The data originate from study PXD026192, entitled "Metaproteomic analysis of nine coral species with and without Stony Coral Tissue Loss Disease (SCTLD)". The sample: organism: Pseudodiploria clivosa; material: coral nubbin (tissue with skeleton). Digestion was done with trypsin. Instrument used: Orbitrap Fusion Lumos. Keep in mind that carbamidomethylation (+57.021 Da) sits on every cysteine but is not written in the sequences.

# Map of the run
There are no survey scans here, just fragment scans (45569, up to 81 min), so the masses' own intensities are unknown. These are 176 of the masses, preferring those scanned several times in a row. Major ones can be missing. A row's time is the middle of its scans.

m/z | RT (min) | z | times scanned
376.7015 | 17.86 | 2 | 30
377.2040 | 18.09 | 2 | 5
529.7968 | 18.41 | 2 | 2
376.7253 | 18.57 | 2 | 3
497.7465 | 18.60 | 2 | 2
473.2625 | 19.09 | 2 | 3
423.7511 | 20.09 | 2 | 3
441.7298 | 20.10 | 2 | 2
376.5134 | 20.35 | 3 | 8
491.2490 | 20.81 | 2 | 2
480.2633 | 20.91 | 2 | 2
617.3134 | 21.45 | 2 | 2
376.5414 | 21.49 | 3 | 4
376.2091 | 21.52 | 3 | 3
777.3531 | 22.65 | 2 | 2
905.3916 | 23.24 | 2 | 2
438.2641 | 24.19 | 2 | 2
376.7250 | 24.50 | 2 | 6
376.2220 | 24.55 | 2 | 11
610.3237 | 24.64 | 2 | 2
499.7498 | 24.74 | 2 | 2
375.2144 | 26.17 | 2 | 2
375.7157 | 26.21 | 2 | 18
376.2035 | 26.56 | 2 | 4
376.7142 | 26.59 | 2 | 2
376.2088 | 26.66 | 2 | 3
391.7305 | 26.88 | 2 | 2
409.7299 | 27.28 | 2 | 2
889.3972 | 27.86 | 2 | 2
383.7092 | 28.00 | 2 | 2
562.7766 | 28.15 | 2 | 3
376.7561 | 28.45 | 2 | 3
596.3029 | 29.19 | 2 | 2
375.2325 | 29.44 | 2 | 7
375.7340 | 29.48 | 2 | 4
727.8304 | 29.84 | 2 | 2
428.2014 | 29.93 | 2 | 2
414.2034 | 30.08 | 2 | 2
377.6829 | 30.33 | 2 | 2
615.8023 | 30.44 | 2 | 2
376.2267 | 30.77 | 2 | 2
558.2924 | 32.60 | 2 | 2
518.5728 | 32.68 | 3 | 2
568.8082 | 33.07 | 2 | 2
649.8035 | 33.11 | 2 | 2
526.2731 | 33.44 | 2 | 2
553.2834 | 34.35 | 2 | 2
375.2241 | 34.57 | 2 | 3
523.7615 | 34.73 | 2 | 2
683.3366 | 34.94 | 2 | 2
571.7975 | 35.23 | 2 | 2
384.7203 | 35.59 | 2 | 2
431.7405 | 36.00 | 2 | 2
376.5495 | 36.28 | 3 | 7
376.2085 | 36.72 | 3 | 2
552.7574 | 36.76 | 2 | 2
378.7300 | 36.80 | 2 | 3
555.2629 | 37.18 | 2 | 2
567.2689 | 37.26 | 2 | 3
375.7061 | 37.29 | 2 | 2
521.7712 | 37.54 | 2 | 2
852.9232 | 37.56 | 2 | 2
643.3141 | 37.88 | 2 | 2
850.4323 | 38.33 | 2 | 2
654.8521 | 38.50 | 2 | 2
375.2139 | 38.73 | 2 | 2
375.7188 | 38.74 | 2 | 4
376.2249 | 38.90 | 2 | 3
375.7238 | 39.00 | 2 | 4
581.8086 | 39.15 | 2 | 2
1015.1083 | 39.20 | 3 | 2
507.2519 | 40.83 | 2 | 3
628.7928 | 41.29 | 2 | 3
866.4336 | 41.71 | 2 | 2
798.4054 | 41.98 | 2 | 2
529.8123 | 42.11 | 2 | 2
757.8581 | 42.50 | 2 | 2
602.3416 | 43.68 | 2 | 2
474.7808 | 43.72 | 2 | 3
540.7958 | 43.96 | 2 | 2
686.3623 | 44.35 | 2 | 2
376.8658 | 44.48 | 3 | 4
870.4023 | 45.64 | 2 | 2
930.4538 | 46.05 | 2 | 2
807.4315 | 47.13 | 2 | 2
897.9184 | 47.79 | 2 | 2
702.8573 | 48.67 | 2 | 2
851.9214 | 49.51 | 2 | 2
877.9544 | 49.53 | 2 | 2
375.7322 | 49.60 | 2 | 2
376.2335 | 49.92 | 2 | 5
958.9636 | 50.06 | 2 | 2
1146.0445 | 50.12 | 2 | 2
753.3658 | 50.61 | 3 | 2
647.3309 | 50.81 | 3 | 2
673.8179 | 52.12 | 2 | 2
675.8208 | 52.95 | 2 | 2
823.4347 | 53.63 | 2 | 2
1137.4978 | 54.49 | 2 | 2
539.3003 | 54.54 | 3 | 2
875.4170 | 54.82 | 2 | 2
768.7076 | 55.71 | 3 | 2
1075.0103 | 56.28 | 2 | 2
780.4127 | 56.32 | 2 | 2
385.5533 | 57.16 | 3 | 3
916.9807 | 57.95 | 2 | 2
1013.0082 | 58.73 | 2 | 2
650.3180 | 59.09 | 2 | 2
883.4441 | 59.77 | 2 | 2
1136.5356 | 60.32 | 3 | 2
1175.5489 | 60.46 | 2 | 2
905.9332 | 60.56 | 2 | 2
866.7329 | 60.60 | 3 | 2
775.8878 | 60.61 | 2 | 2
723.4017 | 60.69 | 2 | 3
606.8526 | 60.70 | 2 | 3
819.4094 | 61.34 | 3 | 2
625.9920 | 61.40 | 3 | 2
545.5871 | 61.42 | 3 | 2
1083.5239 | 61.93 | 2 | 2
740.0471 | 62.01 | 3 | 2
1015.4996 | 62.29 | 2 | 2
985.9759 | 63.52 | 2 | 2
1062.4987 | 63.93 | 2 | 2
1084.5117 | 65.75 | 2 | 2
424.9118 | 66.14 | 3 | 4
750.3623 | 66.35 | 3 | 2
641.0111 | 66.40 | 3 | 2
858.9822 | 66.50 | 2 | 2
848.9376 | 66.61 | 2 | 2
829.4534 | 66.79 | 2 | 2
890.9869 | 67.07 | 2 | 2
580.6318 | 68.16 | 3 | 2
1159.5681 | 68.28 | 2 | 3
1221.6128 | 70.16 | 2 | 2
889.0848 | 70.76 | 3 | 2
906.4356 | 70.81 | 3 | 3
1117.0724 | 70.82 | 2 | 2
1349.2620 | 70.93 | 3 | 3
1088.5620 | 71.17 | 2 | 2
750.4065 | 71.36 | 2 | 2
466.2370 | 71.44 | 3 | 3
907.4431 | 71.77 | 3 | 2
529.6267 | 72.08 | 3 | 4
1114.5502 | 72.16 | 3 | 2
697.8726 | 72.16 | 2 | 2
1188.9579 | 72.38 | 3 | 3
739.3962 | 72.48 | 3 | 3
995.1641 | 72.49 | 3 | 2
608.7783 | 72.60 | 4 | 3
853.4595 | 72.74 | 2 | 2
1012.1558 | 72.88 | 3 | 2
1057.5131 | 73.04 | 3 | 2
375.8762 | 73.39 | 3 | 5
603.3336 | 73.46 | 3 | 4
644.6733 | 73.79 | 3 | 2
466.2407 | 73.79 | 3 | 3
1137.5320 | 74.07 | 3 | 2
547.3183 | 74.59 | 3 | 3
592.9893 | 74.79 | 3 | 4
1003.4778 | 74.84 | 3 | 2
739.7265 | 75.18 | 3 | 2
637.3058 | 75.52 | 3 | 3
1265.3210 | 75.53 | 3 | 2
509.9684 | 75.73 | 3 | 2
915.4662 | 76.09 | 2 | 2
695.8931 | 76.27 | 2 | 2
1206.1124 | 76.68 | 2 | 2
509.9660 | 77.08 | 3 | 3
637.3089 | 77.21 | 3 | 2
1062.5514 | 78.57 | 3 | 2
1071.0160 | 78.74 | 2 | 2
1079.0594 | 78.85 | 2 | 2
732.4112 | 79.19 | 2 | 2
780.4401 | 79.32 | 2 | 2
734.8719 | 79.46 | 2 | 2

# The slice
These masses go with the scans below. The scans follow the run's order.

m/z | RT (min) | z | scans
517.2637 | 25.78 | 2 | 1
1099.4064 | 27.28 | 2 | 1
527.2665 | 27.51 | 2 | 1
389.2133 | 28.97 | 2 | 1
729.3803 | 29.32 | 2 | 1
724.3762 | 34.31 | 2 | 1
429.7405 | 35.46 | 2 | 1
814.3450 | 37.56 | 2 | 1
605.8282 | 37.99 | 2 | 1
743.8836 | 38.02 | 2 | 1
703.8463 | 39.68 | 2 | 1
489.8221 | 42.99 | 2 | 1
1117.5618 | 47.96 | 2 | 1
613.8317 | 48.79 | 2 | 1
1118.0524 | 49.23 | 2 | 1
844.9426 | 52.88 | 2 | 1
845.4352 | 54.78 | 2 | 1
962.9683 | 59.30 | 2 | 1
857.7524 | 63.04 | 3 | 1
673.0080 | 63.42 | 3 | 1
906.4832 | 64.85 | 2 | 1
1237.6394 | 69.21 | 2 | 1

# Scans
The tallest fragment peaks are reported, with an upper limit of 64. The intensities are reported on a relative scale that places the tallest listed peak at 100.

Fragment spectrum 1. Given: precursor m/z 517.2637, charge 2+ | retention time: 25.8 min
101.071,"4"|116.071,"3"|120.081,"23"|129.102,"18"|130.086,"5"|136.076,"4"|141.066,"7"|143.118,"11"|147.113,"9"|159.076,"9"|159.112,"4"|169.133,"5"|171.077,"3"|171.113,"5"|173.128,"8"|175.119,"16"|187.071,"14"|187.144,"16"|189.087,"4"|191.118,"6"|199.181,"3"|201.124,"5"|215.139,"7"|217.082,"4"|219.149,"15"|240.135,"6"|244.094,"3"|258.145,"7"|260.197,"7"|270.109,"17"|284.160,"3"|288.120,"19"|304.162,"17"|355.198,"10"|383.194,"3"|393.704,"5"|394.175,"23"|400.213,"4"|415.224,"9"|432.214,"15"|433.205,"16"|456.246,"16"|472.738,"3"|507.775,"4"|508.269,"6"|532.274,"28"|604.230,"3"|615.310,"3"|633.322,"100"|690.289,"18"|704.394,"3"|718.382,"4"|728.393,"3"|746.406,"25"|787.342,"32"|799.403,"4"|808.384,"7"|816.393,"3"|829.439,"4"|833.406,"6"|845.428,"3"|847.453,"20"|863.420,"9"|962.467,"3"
Hits:
1) ADTLTVEER, 0.99
Peak assignments: 159.076 is a2, 173.128 is internal-TV-CO, 175.119 is y1, 187.071 is b2, 187.144 is internal-TL-CO, 189.087 is internal-DT-CO, 201.124 is internal-TV, 215.139 is internal-TL, 217.082 is internal-DT, 270.109 is b3-H2O, 288.120 is b3, 304.162 is y2, 383.194 is b4-H2O, 415.224 is y7-H2O 2+, 433.205 is y3, 472.738 is y8-H2O 2+, 532.274 is y4, 615.310 is y5-H2O, 633.322 is y5, 728.393 is y6-H2O, 746.406 is y6, 829.439 is y7-H2O, 847.453 is y7

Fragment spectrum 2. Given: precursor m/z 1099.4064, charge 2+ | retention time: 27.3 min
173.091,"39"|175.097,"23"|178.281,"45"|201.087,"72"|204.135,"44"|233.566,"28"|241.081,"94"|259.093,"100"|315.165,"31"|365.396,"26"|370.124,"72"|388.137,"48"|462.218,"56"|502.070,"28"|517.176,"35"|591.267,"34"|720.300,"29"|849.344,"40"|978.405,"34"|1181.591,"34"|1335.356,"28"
Hits:
1) AEEEDEEEEEEEEEEEGK picked at isotope +1, 0.90
Peak assignments: 173.091 is a2, 201.087 is b2, 204.135 is y2, 241.081 is internal-EE-H2O, 259.093 is internal-EE, 315.165 is y3-H2O, 370.124 is internal-EEE-H2O, 388.137 is internal-EEE, 462.218 is y4, 517.176 is internal-EEEE, 591.267 is y5, 720.300 is y6, 849.344 is y7, 978.405 is y8

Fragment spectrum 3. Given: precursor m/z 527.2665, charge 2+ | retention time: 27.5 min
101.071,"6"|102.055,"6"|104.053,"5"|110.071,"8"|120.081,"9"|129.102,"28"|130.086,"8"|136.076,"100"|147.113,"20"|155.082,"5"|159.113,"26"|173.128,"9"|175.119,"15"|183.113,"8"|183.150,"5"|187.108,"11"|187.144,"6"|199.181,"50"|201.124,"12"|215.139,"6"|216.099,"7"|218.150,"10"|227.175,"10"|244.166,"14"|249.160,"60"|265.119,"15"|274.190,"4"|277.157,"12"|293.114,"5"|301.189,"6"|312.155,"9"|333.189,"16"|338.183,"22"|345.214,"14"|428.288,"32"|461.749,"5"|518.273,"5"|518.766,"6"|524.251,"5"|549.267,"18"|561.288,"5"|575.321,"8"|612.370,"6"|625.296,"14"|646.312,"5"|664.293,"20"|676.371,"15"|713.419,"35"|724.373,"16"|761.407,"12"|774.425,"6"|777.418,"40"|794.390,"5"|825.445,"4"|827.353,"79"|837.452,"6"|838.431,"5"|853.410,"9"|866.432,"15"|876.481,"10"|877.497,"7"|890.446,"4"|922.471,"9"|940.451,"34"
Hits:
1) ISEVTAN[Deamidated]YR, 0.98
Peak assignments: 102.055 is imm E, 136.076 is imm Y, 173.128 is a2, 175.119 is y1, 183.113 is b2-H2O, 201.124 is b2, 312.155 is b3-H2O, 338.183 is y2, 524.251 is y4, 625.296 is y5, 724.373 is y6, 853.410 is y7, 940.451 is y8

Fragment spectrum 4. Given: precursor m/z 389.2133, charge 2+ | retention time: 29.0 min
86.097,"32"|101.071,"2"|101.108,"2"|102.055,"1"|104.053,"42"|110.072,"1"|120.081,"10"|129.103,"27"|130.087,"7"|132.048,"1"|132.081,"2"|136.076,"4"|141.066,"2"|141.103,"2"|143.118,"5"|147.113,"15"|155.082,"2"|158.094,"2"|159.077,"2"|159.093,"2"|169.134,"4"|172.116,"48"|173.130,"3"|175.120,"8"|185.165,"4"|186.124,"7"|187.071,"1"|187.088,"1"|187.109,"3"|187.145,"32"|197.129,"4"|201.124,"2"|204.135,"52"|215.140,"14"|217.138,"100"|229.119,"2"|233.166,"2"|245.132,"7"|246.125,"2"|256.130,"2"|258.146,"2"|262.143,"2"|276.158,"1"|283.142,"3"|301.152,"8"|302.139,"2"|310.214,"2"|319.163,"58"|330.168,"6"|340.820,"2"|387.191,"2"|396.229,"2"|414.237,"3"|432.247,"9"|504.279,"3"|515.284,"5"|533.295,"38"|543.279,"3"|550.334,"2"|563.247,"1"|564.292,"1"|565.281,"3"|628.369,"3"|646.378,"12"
Hits:
1) MITIDGK, 0.99
Peak assignments: 86.097 is imm L/I, 101.108 is imm K, 104.053 is imm M, 129.103 is y1-H2O, 130.087 is y1-NH3, 147.113 is y1, 186.124 is y2-H2O, 187.109 is y2-NH3, 187.145 is internal-IT-CO, 197.129 is internal-IT-H2O, 201.124 is internal-ID-CO, 204.135 is y2, 215.140 is internal-IT, 217.138 is a2, 229.119 is internal-ID, 245.132 is b2, 258.146 is y5-H2O 2+, 301.152 is y3-H2O, 302.139 is y3-NH3, 319.163 is y3, 330.168 is internal-TID, 387.191 is internal-TIDG, 414.237 is y4-H2O, 432.247 is y4, 515.284 is y5-H2O, 533.295 is y5, 628.369 is y6-H2O, 646.378 is y6

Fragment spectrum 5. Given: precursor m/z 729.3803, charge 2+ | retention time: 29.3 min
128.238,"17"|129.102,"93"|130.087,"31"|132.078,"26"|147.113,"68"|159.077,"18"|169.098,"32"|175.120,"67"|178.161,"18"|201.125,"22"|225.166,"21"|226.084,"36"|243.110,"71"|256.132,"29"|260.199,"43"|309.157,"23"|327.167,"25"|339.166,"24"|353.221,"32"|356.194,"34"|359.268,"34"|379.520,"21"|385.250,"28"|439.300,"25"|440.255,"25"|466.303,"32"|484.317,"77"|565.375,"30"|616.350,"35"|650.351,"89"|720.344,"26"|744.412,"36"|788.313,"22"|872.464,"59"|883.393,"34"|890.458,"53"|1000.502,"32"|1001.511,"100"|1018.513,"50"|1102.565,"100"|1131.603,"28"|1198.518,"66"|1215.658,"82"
Hits:
1) TGPALQEEEN[Deamidated]KIK, 0.85
Peak assignments: 129.102 is y1-H2O, 130.087 is y1-NH3, 147.113 is y1, 159.077 is b2, 256.132 is b3, 260.199 is y2, 309.157 is b4-H2O, 327.167 is b4, 440.255 is b5, 650.351 is y11 2+, 890.458 is y7, 1000.502 is y8-H2O, 1018.513 is y8, 1131.603 is y9

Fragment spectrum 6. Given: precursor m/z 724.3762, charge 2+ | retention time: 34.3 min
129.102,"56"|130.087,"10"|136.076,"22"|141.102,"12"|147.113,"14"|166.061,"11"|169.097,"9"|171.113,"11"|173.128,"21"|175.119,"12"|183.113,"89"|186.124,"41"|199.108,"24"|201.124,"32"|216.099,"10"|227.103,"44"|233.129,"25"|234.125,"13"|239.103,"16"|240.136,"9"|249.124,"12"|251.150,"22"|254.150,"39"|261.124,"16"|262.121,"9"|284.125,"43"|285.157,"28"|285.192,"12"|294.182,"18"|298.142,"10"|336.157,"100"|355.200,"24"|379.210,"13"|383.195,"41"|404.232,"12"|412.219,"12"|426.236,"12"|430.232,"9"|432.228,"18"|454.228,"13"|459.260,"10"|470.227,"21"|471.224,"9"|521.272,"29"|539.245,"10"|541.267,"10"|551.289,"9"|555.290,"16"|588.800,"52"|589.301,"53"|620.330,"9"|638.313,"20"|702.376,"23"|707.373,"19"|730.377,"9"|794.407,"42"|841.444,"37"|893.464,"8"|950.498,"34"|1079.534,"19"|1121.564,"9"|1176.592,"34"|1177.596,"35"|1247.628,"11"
Hits:
1) VTAPEGVSSVGKPYG, 0.99
Peak assignments: 136.076 is imm Y, 173.128 is a2, 183.113 is b2-H2O, 201.124 is b2, 239.103 is y2, 254.150 is b3-H2O, 284.125 is internal-PEG, 285.192 is internal-VGK, 298.142 is internal-APE, 336.157 is y3, 383.195 is internal-PEGV, 470.227 is internal-PEGVS, 521.272 is y5, 588.800 is y12 2+, 589.301 is y12 2+ M+1, 707.373 is y7, 794.407 is y8, 950.498 is y10, 1079.534 is y11, 1176.592 is y12, 1177.596 is y12 M+1, 1247.628 is y13

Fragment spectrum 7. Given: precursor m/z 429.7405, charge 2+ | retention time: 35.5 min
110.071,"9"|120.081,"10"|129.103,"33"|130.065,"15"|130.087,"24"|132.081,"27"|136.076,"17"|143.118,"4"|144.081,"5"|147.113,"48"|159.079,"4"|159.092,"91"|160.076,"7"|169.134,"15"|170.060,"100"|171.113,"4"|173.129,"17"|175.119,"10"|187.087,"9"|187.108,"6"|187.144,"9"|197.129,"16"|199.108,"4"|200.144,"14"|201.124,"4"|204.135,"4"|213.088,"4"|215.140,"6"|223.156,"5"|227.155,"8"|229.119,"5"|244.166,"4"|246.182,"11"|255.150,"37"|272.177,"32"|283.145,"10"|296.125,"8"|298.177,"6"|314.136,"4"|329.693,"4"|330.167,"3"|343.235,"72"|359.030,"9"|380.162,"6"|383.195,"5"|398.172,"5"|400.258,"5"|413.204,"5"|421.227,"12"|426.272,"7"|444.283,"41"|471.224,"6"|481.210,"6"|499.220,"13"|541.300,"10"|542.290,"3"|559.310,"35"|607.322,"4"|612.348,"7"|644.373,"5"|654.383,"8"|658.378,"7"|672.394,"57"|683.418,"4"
Hits:
1) WLN[Deamidated]TPVK, 0.99
Peak assignments: 129.103 is y1-H2O, 130.087 is y1-NH3, 147.113 is y1, 159.092 is imm W, 169.134 is internal-PV-CO, 171.113 is internal-TP-CO, 197.129 is internal-PV, 199.108 is internal-TP, 201.124 is internal-LN[Deamidated]-CO, 229.119 is internal-LN[Deamidated], 246.182 is y2, 272.177 is a2, 296.125 is internal-N[Deamidated]TP-H2O, 298.177 is internal-TPV, 314.136 is internal-N[Deamidated]TP, 330.167 is internal-LN[Deamidated]T, 343.235 is y3, 398.172 is b3-NH3, 413.204 is internal-N[Deamidated]TPV, 421.227 is precursor-NH3 2+, 426.272 is y4-H2O, 444.283 is y4, 499.220 is b4-NH3, 541.300 is y5-H2O, 559.310 is y5, 654.383 is y6-H2O, 672.394 is y6

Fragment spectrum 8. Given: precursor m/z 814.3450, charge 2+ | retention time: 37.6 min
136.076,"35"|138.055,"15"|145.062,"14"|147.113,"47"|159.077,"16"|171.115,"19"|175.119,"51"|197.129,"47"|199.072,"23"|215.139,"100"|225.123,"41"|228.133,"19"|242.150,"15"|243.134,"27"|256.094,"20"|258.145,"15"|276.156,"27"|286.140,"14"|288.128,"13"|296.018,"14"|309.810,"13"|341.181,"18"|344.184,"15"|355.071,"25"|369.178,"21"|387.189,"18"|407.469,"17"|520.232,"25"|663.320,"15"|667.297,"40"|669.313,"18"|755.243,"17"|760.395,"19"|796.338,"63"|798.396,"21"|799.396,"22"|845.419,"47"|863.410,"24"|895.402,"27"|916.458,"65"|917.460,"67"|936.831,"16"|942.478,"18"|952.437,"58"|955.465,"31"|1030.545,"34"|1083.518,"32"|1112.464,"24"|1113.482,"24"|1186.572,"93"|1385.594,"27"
Hits:
1) ELGSECGVEFDEEK, 0.99
Peak assignments: 147.113 is y1, 215.139 is a2, 225.123 is b2-H2O, 243.134 is b2, 258.145 is y2-H2O, 276.156 is y2, 286.140 is internal-GVE, 369.178 is b4-H2O, 387.189 is b4, 520.232 is y4, 667.297 is y5, 796.338 is y6, 895.402 is y7, 952.437 is y8, 1112.464 is y9

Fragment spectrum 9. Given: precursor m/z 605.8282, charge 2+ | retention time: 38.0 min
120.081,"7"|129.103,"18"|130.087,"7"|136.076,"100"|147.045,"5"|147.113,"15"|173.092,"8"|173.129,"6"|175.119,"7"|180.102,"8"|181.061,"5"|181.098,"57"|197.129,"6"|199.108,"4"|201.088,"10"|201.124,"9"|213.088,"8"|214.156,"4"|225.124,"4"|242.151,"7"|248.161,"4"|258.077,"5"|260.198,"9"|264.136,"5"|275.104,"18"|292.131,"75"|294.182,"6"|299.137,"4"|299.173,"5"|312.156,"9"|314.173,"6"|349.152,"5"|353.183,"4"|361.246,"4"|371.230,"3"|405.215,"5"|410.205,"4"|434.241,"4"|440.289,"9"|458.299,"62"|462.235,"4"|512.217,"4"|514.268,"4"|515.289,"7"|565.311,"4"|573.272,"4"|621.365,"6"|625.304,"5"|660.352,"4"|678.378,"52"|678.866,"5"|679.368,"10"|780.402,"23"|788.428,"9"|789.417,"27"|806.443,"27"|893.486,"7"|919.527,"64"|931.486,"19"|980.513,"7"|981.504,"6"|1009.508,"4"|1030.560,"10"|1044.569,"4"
Hits:
1) YQIQGYPTIK, 0.99
Peak assignments: 129.103 is y1-H2O, 130.087 is y1-NH3, 136.076 is imm Y, 147.113 is y1, 181.098 is internal-PT-H2O, 199.108 is internal-PT, 214.156 is internal-QI-CO, 242.151 is internal-QI, 260.198 is y2, 264.136 is a2, 275.104 is b2-NH3, 292.131 is b2, 299.173 is internal-IQG, 349.152 is internal-QGY, 361.246 is y3, 405.215 is b3, 440.289 is y4-H2O, 458.299 is y4, 462.235 is internal-IQGY, 515.289 is y9-H2O 2+, 573.272 is b5-NH3, 621.365 is y5, 678.378 is y6, 788.428 is y7-H2O, 789.417 is y7-NH3, 806.443 is y7, 919.527 is y8, 1030.560 is y9-NH3

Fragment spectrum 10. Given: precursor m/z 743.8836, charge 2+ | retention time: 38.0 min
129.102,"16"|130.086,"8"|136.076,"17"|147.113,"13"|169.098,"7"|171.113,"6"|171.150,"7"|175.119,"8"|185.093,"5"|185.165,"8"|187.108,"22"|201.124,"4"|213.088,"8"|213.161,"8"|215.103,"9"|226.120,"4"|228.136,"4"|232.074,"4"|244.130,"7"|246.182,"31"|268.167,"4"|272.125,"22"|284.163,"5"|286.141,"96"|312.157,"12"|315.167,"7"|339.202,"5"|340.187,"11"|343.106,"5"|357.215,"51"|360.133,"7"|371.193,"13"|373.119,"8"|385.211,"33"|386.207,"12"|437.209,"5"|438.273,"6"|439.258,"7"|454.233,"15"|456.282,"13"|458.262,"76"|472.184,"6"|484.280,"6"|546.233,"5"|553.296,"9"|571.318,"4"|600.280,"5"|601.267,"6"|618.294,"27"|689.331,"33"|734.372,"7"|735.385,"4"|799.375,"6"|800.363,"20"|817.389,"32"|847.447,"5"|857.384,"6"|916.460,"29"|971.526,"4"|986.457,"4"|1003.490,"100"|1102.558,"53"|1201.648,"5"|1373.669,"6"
Hits:
1) LGDVVSVQACPDVK, 0.99
Peak assignments: 129.102 is y1-H2O, 130.086 is y1-NH3, 147.113 is y1, 169.098 is internal-VS-H2O, 171.113 is b2, 185.093 is internal-PD-CO, 187.108 is internal-VS, 213.088 is internal-PD, 215.103 is internal-DV, 228.136 is internal-VQ, 232.074 is internal-AC, 246.182 is y2, 272.125 is internal-GDV, 286.141 is b3, 312.157 is internal-PDV, 315.167 is internal-SVQ, 357.215 is a4, 360.133 is internal-QAC, 371.193 is internal-GDVV, 373.119 is internal-CPD, 385.211 is b4, 386.207 is internal-SVQA, 456.282 is a5, 458.262 is y4, 484.280 is b5, 553.296 is b6-H2O, 600.280 is y5-H2O, 601.267 is y5-NH3, 618.294 is y5, 689.331 is y6, 799.375 is y7-H2O, 800.363 is y7-NH3, 817.389 is y7, 916.460 is y8, 986.457 is y9-NH3, 1003.490 is y9, 1102.558 is y10, 1373.669 is y13

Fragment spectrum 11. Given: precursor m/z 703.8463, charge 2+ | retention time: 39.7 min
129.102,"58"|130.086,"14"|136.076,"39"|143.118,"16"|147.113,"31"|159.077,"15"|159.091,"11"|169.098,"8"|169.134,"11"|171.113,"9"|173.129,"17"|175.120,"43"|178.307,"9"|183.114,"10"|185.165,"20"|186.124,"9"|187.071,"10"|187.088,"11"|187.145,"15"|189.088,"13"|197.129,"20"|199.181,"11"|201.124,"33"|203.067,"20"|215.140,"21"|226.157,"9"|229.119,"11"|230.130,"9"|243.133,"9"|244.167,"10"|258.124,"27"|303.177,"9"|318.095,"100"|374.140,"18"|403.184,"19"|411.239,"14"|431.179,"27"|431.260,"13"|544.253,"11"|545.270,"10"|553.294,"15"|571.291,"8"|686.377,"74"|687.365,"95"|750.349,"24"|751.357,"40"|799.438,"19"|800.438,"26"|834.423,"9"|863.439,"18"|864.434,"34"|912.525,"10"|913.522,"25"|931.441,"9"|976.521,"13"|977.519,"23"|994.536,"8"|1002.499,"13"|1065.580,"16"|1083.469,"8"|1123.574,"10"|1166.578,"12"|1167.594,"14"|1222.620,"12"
Hits:
1) SDN[Deamidated]ILLGM[Oxidation]DGQVK, 0.99
Peak assignments: 129.102 is y1-H2O, 130.086 is y1-NH3, 147.113 is y1, 203.067 is b2, 318.095 is b3, 403.184 is a4, 431.179 is b4, 431.260 is y4, 750.349 is y7, 799.438 is y8-CH4SO, 863.439 is y8, 912.525 is y9-CH4SO, 976.521 is y9

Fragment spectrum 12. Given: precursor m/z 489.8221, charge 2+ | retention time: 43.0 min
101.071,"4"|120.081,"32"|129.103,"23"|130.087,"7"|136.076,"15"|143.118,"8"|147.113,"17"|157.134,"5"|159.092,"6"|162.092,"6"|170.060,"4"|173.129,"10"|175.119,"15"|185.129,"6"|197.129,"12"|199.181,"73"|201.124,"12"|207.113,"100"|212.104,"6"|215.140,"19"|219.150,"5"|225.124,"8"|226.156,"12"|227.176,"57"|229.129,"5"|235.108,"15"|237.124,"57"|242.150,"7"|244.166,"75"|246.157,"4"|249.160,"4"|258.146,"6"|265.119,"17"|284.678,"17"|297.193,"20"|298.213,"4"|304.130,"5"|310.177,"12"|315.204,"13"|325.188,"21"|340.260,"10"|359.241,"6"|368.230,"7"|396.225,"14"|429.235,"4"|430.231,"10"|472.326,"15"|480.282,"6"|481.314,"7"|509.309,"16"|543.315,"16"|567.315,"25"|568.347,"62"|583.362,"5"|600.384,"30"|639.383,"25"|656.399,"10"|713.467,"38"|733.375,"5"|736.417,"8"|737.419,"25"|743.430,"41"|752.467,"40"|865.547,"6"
Hits:
1) LLLAPGGIPK, 0.99
Peak assignments: 129.103 is y1-H2O, 130.087 is y1-NH3, 147.113 is y1, 199.181 is a2, 212.104 is internal-PGG, 226.156 is y2-H2O, 227.176 is b2, 244.166 is y2, 284.678 is y6 2+, 298.213 is internal-LLA, 325.188 is internal-PGGI, 340.260 is b3, 568.347 is y6, 639.383 is y7, 752.467 is y8, 865.547 is y9

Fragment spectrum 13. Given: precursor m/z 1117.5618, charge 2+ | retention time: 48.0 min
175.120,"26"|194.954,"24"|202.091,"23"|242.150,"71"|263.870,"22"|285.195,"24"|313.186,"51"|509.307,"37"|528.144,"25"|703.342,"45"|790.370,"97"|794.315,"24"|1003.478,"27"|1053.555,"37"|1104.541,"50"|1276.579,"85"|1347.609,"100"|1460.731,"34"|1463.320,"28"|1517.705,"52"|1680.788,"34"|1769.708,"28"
Hits:
1) AGLAQLYGIAGDTNVSGDQQQK, 0.90
Peak assignments: 242.150 is b3, 285.195 is a4, 313.186 is b4, 703.342 is y6, 790.370 is y7, 1003.478 is y9, 1104.541 is y10, 1276.579 is y12, 1347.609 is y13, 1517.705 is y15, 1680.788 is y16

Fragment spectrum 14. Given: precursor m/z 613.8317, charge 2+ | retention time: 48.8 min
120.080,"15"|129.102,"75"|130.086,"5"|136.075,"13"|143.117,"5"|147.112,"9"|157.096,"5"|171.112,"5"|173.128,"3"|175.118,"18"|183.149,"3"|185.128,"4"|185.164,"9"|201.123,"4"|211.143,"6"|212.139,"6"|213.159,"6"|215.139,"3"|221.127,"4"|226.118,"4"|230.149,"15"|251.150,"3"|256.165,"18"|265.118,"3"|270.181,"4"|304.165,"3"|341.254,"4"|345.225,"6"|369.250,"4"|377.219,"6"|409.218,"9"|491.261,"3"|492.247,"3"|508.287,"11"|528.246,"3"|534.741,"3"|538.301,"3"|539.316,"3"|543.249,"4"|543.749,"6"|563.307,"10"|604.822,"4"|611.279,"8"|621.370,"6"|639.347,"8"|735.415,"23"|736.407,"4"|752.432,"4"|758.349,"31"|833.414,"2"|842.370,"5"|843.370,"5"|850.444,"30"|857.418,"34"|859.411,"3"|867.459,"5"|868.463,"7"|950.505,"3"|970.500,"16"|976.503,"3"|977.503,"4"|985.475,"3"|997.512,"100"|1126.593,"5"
Hits:
1) VGVILYGDYAR picked at isotope +1, 0.80
2) KTFDLYANVR, 0.05
Peak assignments, taking the likeliest candidate: 129.102 is a2, 136.075 is imm Y, 157.096 is b2, 175.118 is y1, 256.165 is b3, 270.181 is internal-GVI, 341.254 is a4, 369.250 is b4, 409.218 is y3, 604.822 is precursor-NH3 2+, 857.418 is y7, 970.500 is y8, 1126.593 is y10

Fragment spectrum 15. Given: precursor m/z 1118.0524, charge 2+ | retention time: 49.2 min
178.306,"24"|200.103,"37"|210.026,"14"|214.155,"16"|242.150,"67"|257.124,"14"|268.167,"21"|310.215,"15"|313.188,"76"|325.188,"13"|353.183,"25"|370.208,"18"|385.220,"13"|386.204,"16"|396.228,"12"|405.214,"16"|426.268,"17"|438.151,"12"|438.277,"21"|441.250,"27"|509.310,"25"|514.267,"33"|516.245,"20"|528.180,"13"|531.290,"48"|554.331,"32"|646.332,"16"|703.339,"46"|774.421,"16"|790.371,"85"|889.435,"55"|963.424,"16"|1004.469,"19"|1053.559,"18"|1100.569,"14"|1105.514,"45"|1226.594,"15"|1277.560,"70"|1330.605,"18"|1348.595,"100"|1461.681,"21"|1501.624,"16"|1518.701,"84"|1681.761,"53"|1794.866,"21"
Compared with scan 13, the neutral mass is about 0.98 Da heavier. Recurring here: scan 13's b3, b4, y6 and y7. Moved by the same mass: scan 13's y9 to 1004.469, y10 to 1105.514, y12 to 1277.560, y13 to 1348.595, y15 to 1518.701.
Hits:
1) AGLAQLYGIAGDTN[Deamidated]VSGDQQQK, 0.99
Peak assignments: 200.103 is internal-AQ, 214.155 is a3, 242.150 is b3, 257.124 is internal-QQ, 313.188 is b4, 370.208 is internal-GLAQ, 385.220 is y3-H2O, 386.204 is y3-NH3, 405.214 is internal-QLY, 426.268 is internal-LAQL, 441.250 is b5, 514.267 is y4-NH3, 531.290 is y4, 554.331 is b6, 703.339 is y6, 774.421 is b8, 790.371 is y7, 889.435 is y8, 1004.469 is y9, 1105.514 is y10, 1277.560 is y12, 1330.605 is y13-H2O, 1348.595 is y13, 1461.681 is y14, 1518.701 is y15, 1681.761 is y16, 1794.866 is y17

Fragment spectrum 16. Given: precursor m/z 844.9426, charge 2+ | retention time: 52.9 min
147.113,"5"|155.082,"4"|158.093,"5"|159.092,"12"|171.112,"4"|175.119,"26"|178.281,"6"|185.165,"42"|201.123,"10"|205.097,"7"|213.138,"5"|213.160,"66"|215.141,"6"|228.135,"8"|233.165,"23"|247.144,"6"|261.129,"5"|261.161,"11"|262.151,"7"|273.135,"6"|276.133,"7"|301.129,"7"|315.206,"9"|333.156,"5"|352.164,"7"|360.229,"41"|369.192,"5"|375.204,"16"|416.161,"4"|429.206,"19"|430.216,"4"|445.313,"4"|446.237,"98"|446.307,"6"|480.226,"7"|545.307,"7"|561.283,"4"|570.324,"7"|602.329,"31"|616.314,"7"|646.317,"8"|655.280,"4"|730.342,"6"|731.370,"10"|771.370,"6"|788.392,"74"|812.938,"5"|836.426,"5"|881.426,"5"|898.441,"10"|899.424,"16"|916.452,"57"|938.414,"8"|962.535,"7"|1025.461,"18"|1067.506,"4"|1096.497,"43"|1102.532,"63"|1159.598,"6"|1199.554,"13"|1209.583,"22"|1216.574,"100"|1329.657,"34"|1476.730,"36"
Hits:
1) IVFINWQGEGVPSSR, 0.99
Peak assignments: 158.093 is y1-NH3, 159.092 is imm W, 175.119 is y1, 185.165 is a2, 213.160 is b2, 228.135 is internal-IN, 233.165 is internal-FI-CO, 247.144 is internal-VF, 261.161 is internal-FI, 262.151 is y2, 273.135 is internal-NW-CO, 301.129 is internal-NW, 360.229 is b3, 375.204 is internal-FIN, 429.206 is y4-NH3, 446.237 is y4, 545.307 is y5, 561.283 is internal-FINW, 602.329 is y6, 731.370 is y7, 771.370 is y8-NH3, 788.392 is y8, 836.426 is precursor-NH3 2+, 898.441 is y9-H2O, 899.424 is y9-NH3, 916.452 is y9, 1102.532 is y10, 1199.554 is y11-NH3, 1216.574 is y11, 1329.657 is y12, 1476.730 is y13

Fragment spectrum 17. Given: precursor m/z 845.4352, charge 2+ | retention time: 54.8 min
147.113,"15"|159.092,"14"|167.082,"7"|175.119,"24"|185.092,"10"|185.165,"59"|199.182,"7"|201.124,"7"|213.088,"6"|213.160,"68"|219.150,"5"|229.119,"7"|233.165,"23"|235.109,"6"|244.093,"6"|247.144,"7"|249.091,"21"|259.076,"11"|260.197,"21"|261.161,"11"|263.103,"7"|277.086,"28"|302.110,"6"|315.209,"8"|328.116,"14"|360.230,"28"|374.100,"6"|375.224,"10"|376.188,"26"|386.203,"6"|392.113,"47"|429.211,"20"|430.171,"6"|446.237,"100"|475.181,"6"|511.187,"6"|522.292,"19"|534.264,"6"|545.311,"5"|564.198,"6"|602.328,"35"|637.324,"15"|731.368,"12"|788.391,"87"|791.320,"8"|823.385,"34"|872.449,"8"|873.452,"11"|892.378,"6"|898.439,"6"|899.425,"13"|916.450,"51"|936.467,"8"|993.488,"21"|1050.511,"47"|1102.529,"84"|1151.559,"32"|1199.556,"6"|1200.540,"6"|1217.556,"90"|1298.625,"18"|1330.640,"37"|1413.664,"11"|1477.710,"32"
Compared with scan 16, this peptide measures about 0.99 Da heavier. Shared peaks include that scan's y1, y4, y5, y6, y7, y8, y9 and y10. Shifted by that mass: that scan's y11 to 1217.556, y12 to 1330.640, y13 to 1477.710.
Hits:
1) IVFIN[Deamidated]WQGEGVPSSR, 0.99
Peak assignments: 159.092 is imm W, 167.082 is internal-PS-H2O, 175.119 is y1, 185.092 is internal-PS, 185.165 is a2, 201.124 is internal-IN[Deamidated]-CO, 213.160 is b2, 219.150 is internal-VF-CO, 229.119 is internal-IN[Deamidated], 233.165 is internal-FI-CO, 244.093 is internal-GEG, 247.144 is internal-VF, 261.161 is internal-FI, 360.230 is b3, 376.188 is internal-FIN[Deamidated], 429.211 is y4-NH3, 430.171 is internal-N[Deamidated]WQ, 446.237 is y4, 545.311 is y5, 602.328 is y6, 731.368 is y7, 788.391 is y8, 898.439 is y9-H2O, 899.425 is y9-NH3, 916.450 is y9, 1102.529 is y10, 1199.556 is y11-H2O, 1200.540 is y11-NH3, 1217.556 is y11, 1330.640 is y12, 1477.710 is y13

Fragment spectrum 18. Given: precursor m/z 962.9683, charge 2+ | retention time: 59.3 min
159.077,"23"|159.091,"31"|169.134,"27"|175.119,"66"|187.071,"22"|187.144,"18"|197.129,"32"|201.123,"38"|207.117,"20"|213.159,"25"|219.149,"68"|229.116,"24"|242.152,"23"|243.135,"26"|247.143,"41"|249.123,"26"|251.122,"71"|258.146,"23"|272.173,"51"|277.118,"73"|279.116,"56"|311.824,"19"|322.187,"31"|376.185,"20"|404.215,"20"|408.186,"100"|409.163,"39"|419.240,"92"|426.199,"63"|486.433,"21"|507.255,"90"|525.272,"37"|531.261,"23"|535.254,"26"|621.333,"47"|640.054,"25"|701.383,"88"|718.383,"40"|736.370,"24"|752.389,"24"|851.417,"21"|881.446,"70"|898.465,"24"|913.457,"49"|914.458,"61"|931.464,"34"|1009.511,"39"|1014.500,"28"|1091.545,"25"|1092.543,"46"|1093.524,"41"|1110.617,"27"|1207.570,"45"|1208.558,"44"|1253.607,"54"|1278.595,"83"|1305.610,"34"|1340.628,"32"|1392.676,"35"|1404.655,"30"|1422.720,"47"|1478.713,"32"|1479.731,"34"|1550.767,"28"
Hits:
1) VFEASLADLQN[Deamidated]DEVAFR, 0.95
2) VFEASLADLQ[Deamidated]NDEVAFR, 0.05
Peak assignments, taking the likeliest candidate: 175.119 is y1, 219.149 is a2, 247.143 is b2, 322.187 is y2, 376.185 is b3, 621.333 is y5, 718.383 is b7, 736.370 is y6, 1092.543 is y9, 1207.570 is y10, 1278.595 is y11, 1478.713 is y13

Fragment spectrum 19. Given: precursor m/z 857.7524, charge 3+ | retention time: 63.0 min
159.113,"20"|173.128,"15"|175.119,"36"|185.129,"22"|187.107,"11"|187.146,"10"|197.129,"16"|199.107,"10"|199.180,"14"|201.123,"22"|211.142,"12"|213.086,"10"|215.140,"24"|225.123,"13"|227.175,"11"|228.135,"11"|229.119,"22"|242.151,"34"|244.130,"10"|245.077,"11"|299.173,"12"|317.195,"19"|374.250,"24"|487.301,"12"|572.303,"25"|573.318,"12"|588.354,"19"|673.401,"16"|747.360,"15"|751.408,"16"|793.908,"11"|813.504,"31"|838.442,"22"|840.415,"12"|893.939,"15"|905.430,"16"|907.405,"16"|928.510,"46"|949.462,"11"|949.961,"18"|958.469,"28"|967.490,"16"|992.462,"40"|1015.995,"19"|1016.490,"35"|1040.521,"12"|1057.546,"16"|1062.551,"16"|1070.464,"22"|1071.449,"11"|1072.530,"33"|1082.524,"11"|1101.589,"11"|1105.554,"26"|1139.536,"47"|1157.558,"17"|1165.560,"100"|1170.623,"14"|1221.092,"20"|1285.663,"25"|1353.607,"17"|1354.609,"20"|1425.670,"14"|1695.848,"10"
Hits:
1) SVGSSMAQLLTAASQGN[Deamidated]ESYTGIAAR, 0.99
Peak assignments: 159.113 is a2, 175.119 is y1, 187.107 is b2, 242.151 is internal-GIA, 244.130 is b3, 317.195 is y3, 487.301 is y5, 588.354 is y6, 751.408 is y7, 838.442 is y8, 949.462 is y9-H2O, 967.490 is y9, 1057.546 is b11-H2O, 1082.524 is y10, 1139.536 is y11, 1354.609 is y13, 1425.670 is y14

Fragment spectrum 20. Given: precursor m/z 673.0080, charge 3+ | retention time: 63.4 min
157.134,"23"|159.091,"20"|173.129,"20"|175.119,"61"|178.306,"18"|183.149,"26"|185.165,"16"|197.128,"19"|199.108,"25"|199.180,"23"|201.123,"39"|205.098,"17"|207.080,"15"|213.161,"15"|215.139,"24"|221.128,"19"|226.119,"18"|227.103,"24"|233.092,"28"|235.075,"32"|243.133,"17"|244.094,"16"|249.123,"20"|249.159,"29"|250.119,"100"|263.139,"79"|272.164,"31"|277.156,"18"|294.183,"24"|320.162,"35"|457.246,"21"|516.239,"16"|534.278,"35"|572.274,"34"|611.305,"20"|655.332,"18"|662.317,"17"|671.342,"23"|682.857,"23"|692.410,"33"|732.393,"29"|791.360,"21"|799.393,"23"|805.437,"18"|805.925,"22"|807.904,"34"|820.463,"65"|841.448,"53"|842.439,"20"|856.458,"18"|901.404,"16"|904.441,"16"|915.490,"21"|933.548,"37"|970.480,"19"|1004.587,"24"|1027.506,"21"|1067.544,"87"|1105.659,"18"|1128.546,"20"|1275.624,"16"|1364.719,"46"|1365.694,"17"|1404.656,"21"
Hits:
1) M[Oxidation]SATFVGN[Deamidated]STAIQELFKR, 0.95
Peak assignments: 175.119 is y1, 207.080 is a2, 235.075 is b2, 320.162 is internal-ATF, 682.857 is y12 2+, 692.410 is y5, 732.393 is y13 2+, 805.925 is y14 2+, 820.463 is y6, 856.458 is y15 2+, 933.548 is y7, 1004.587 is y8, 1364.719 is y12

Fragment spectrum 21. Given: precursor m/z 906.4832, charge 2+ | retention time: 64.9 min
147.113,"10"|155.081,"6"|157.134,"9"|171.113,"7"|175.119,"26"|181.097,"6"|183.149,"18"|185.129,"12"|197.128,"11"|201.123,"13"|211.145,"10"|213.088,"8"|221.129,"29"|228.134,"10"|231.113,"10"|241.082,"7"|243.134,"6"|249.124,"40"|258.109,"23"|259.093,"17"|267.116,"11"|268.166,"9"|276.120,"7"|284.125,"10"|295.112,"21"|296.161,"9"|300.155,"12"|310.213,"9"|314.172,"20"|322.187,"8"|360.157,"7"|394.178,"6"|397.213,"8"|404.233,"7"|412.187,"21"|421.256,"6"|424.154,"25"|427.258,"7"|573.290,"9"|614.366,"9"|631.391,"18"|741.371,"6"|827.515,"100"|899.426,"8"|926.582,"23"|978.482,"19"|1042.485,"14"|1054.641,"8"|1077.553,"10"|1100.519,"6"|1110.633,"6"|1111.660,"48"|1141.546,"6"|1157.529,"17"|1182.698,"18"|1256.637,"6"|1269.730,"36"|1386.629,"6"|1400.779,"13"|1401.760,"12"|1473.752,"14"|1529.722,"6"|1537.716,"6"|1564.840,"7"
Hits:
1) TFYMSAGQVPVPIVFR, 0.99
Peak assignments: 175.119 is y1, 183.149 is internal-PI-CO, 197.128 is internal-VP, 211.145 is internal-PI, 221.129 is a2, 228.134 is internal-QV, 231.113 is b2-H2O, 249.124 is b2, 267.116 is internal-YM-CO, 295.112 is internal-YM, 310.213 is internal-VPI, 322.187 is y2, 394.178 is b3-H2O, 404.233 is y3-NH3, 412.187 is b3, 421.256 is y3, 614.366 is y5-NH3, 631.391 is y5, 827.515 is y7, 926.582 is y8, 1054.641 is y9, 1111.660 is y10, 1182.698 is y11, 1269.730 is y12, 1400.779 is y13, 1473.752 is b14-NH3

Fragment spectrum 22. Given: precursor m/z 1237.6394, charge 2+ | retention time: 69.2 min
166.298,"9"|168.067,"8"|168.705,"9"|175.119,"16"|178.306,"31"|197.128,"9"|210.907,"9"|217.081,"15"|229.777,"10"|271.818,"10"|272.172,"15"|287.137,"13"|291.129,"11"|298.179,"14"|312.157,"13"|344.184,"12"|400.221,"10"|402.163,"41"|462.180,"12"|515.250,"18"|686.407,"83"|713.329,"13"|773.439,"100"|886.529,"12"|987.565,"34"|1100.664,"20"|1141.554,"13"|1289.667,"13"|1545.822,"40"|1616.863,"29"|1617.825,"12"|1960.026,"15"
Hits:
1) N[Deamidated]TGQITELAGCDLLTISPSLLEK, 0.85
Peak assignments: 217.081 is b2, 287.137 is internal-TGQ, 298.179 is internal-ISP, 344.184 is internal-ITE, 400.221 is internal-TGQI, 402.163 is b4, 515.250 is b5, 686.407 is y6, 773.439 is y7, 886.529 is y8, 987.565 is y9, 1100.664 is y10, 1545.822 is y14, 1616.863 is y15, 1960.026 is y18

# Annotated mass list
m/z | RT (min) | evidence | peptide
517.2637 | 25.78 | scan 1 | ADTLTVEER
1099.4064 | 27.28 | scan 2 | AEEEDEEEEEEEEEEEGK picked at isotope +1
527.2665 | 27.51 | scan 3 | ISEVTAN[Deamidated]YR
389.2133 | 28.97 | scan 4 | MITIDGK
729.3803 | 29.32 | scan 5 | TGPALQEEEN[Deamidated]KIK
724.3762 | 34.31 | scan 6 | VTAPEGVSSVGKPYG
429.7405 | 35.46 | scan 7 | WLN[Deamidated]TPVK
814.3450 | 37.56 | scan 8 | ELGSECGVEFDEEK
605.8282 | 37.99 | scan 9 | YQIQGYPTIK
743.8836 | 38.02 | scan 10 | LGDVVSVQACPDVK
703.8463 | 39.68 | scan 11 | SDN[Deamidated]ILLGM[Oxidation]DGQVK
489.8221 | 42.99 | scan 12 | LLLAPGGIPK
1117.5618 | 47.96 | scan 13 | AGLAQLYGIAGDTNVSGDQQQK
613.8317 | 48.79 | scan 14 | VGVILYGDYAR picked at isotope +1 (uncertain)
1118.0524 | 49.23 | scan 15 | AGLAQLYGIAGDTN[Deamidated]VSGDQQQK
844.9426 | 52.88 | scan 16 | IVFINWQGEGVPSSR
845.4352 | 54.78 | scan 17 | IVFIN[Deamidated]WQGEGVPSSR
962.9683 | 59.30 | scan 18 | VFEASLADLQN[Deamidated]DEVAFR (site uncertain)
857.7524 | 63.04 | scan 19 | SVGSSMAQLLTAASQGN[Deamidated]ESYTGIAAR
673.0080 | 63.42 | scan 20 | M[Oxidation]SATFVGN[Deamidated]STAIQELFKR
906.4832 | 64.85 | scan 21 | TFYMSAGQVPVPIVFR
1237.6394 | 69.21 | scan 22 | N[Deamidated]TGQITELAGCDLLTISPSLLEK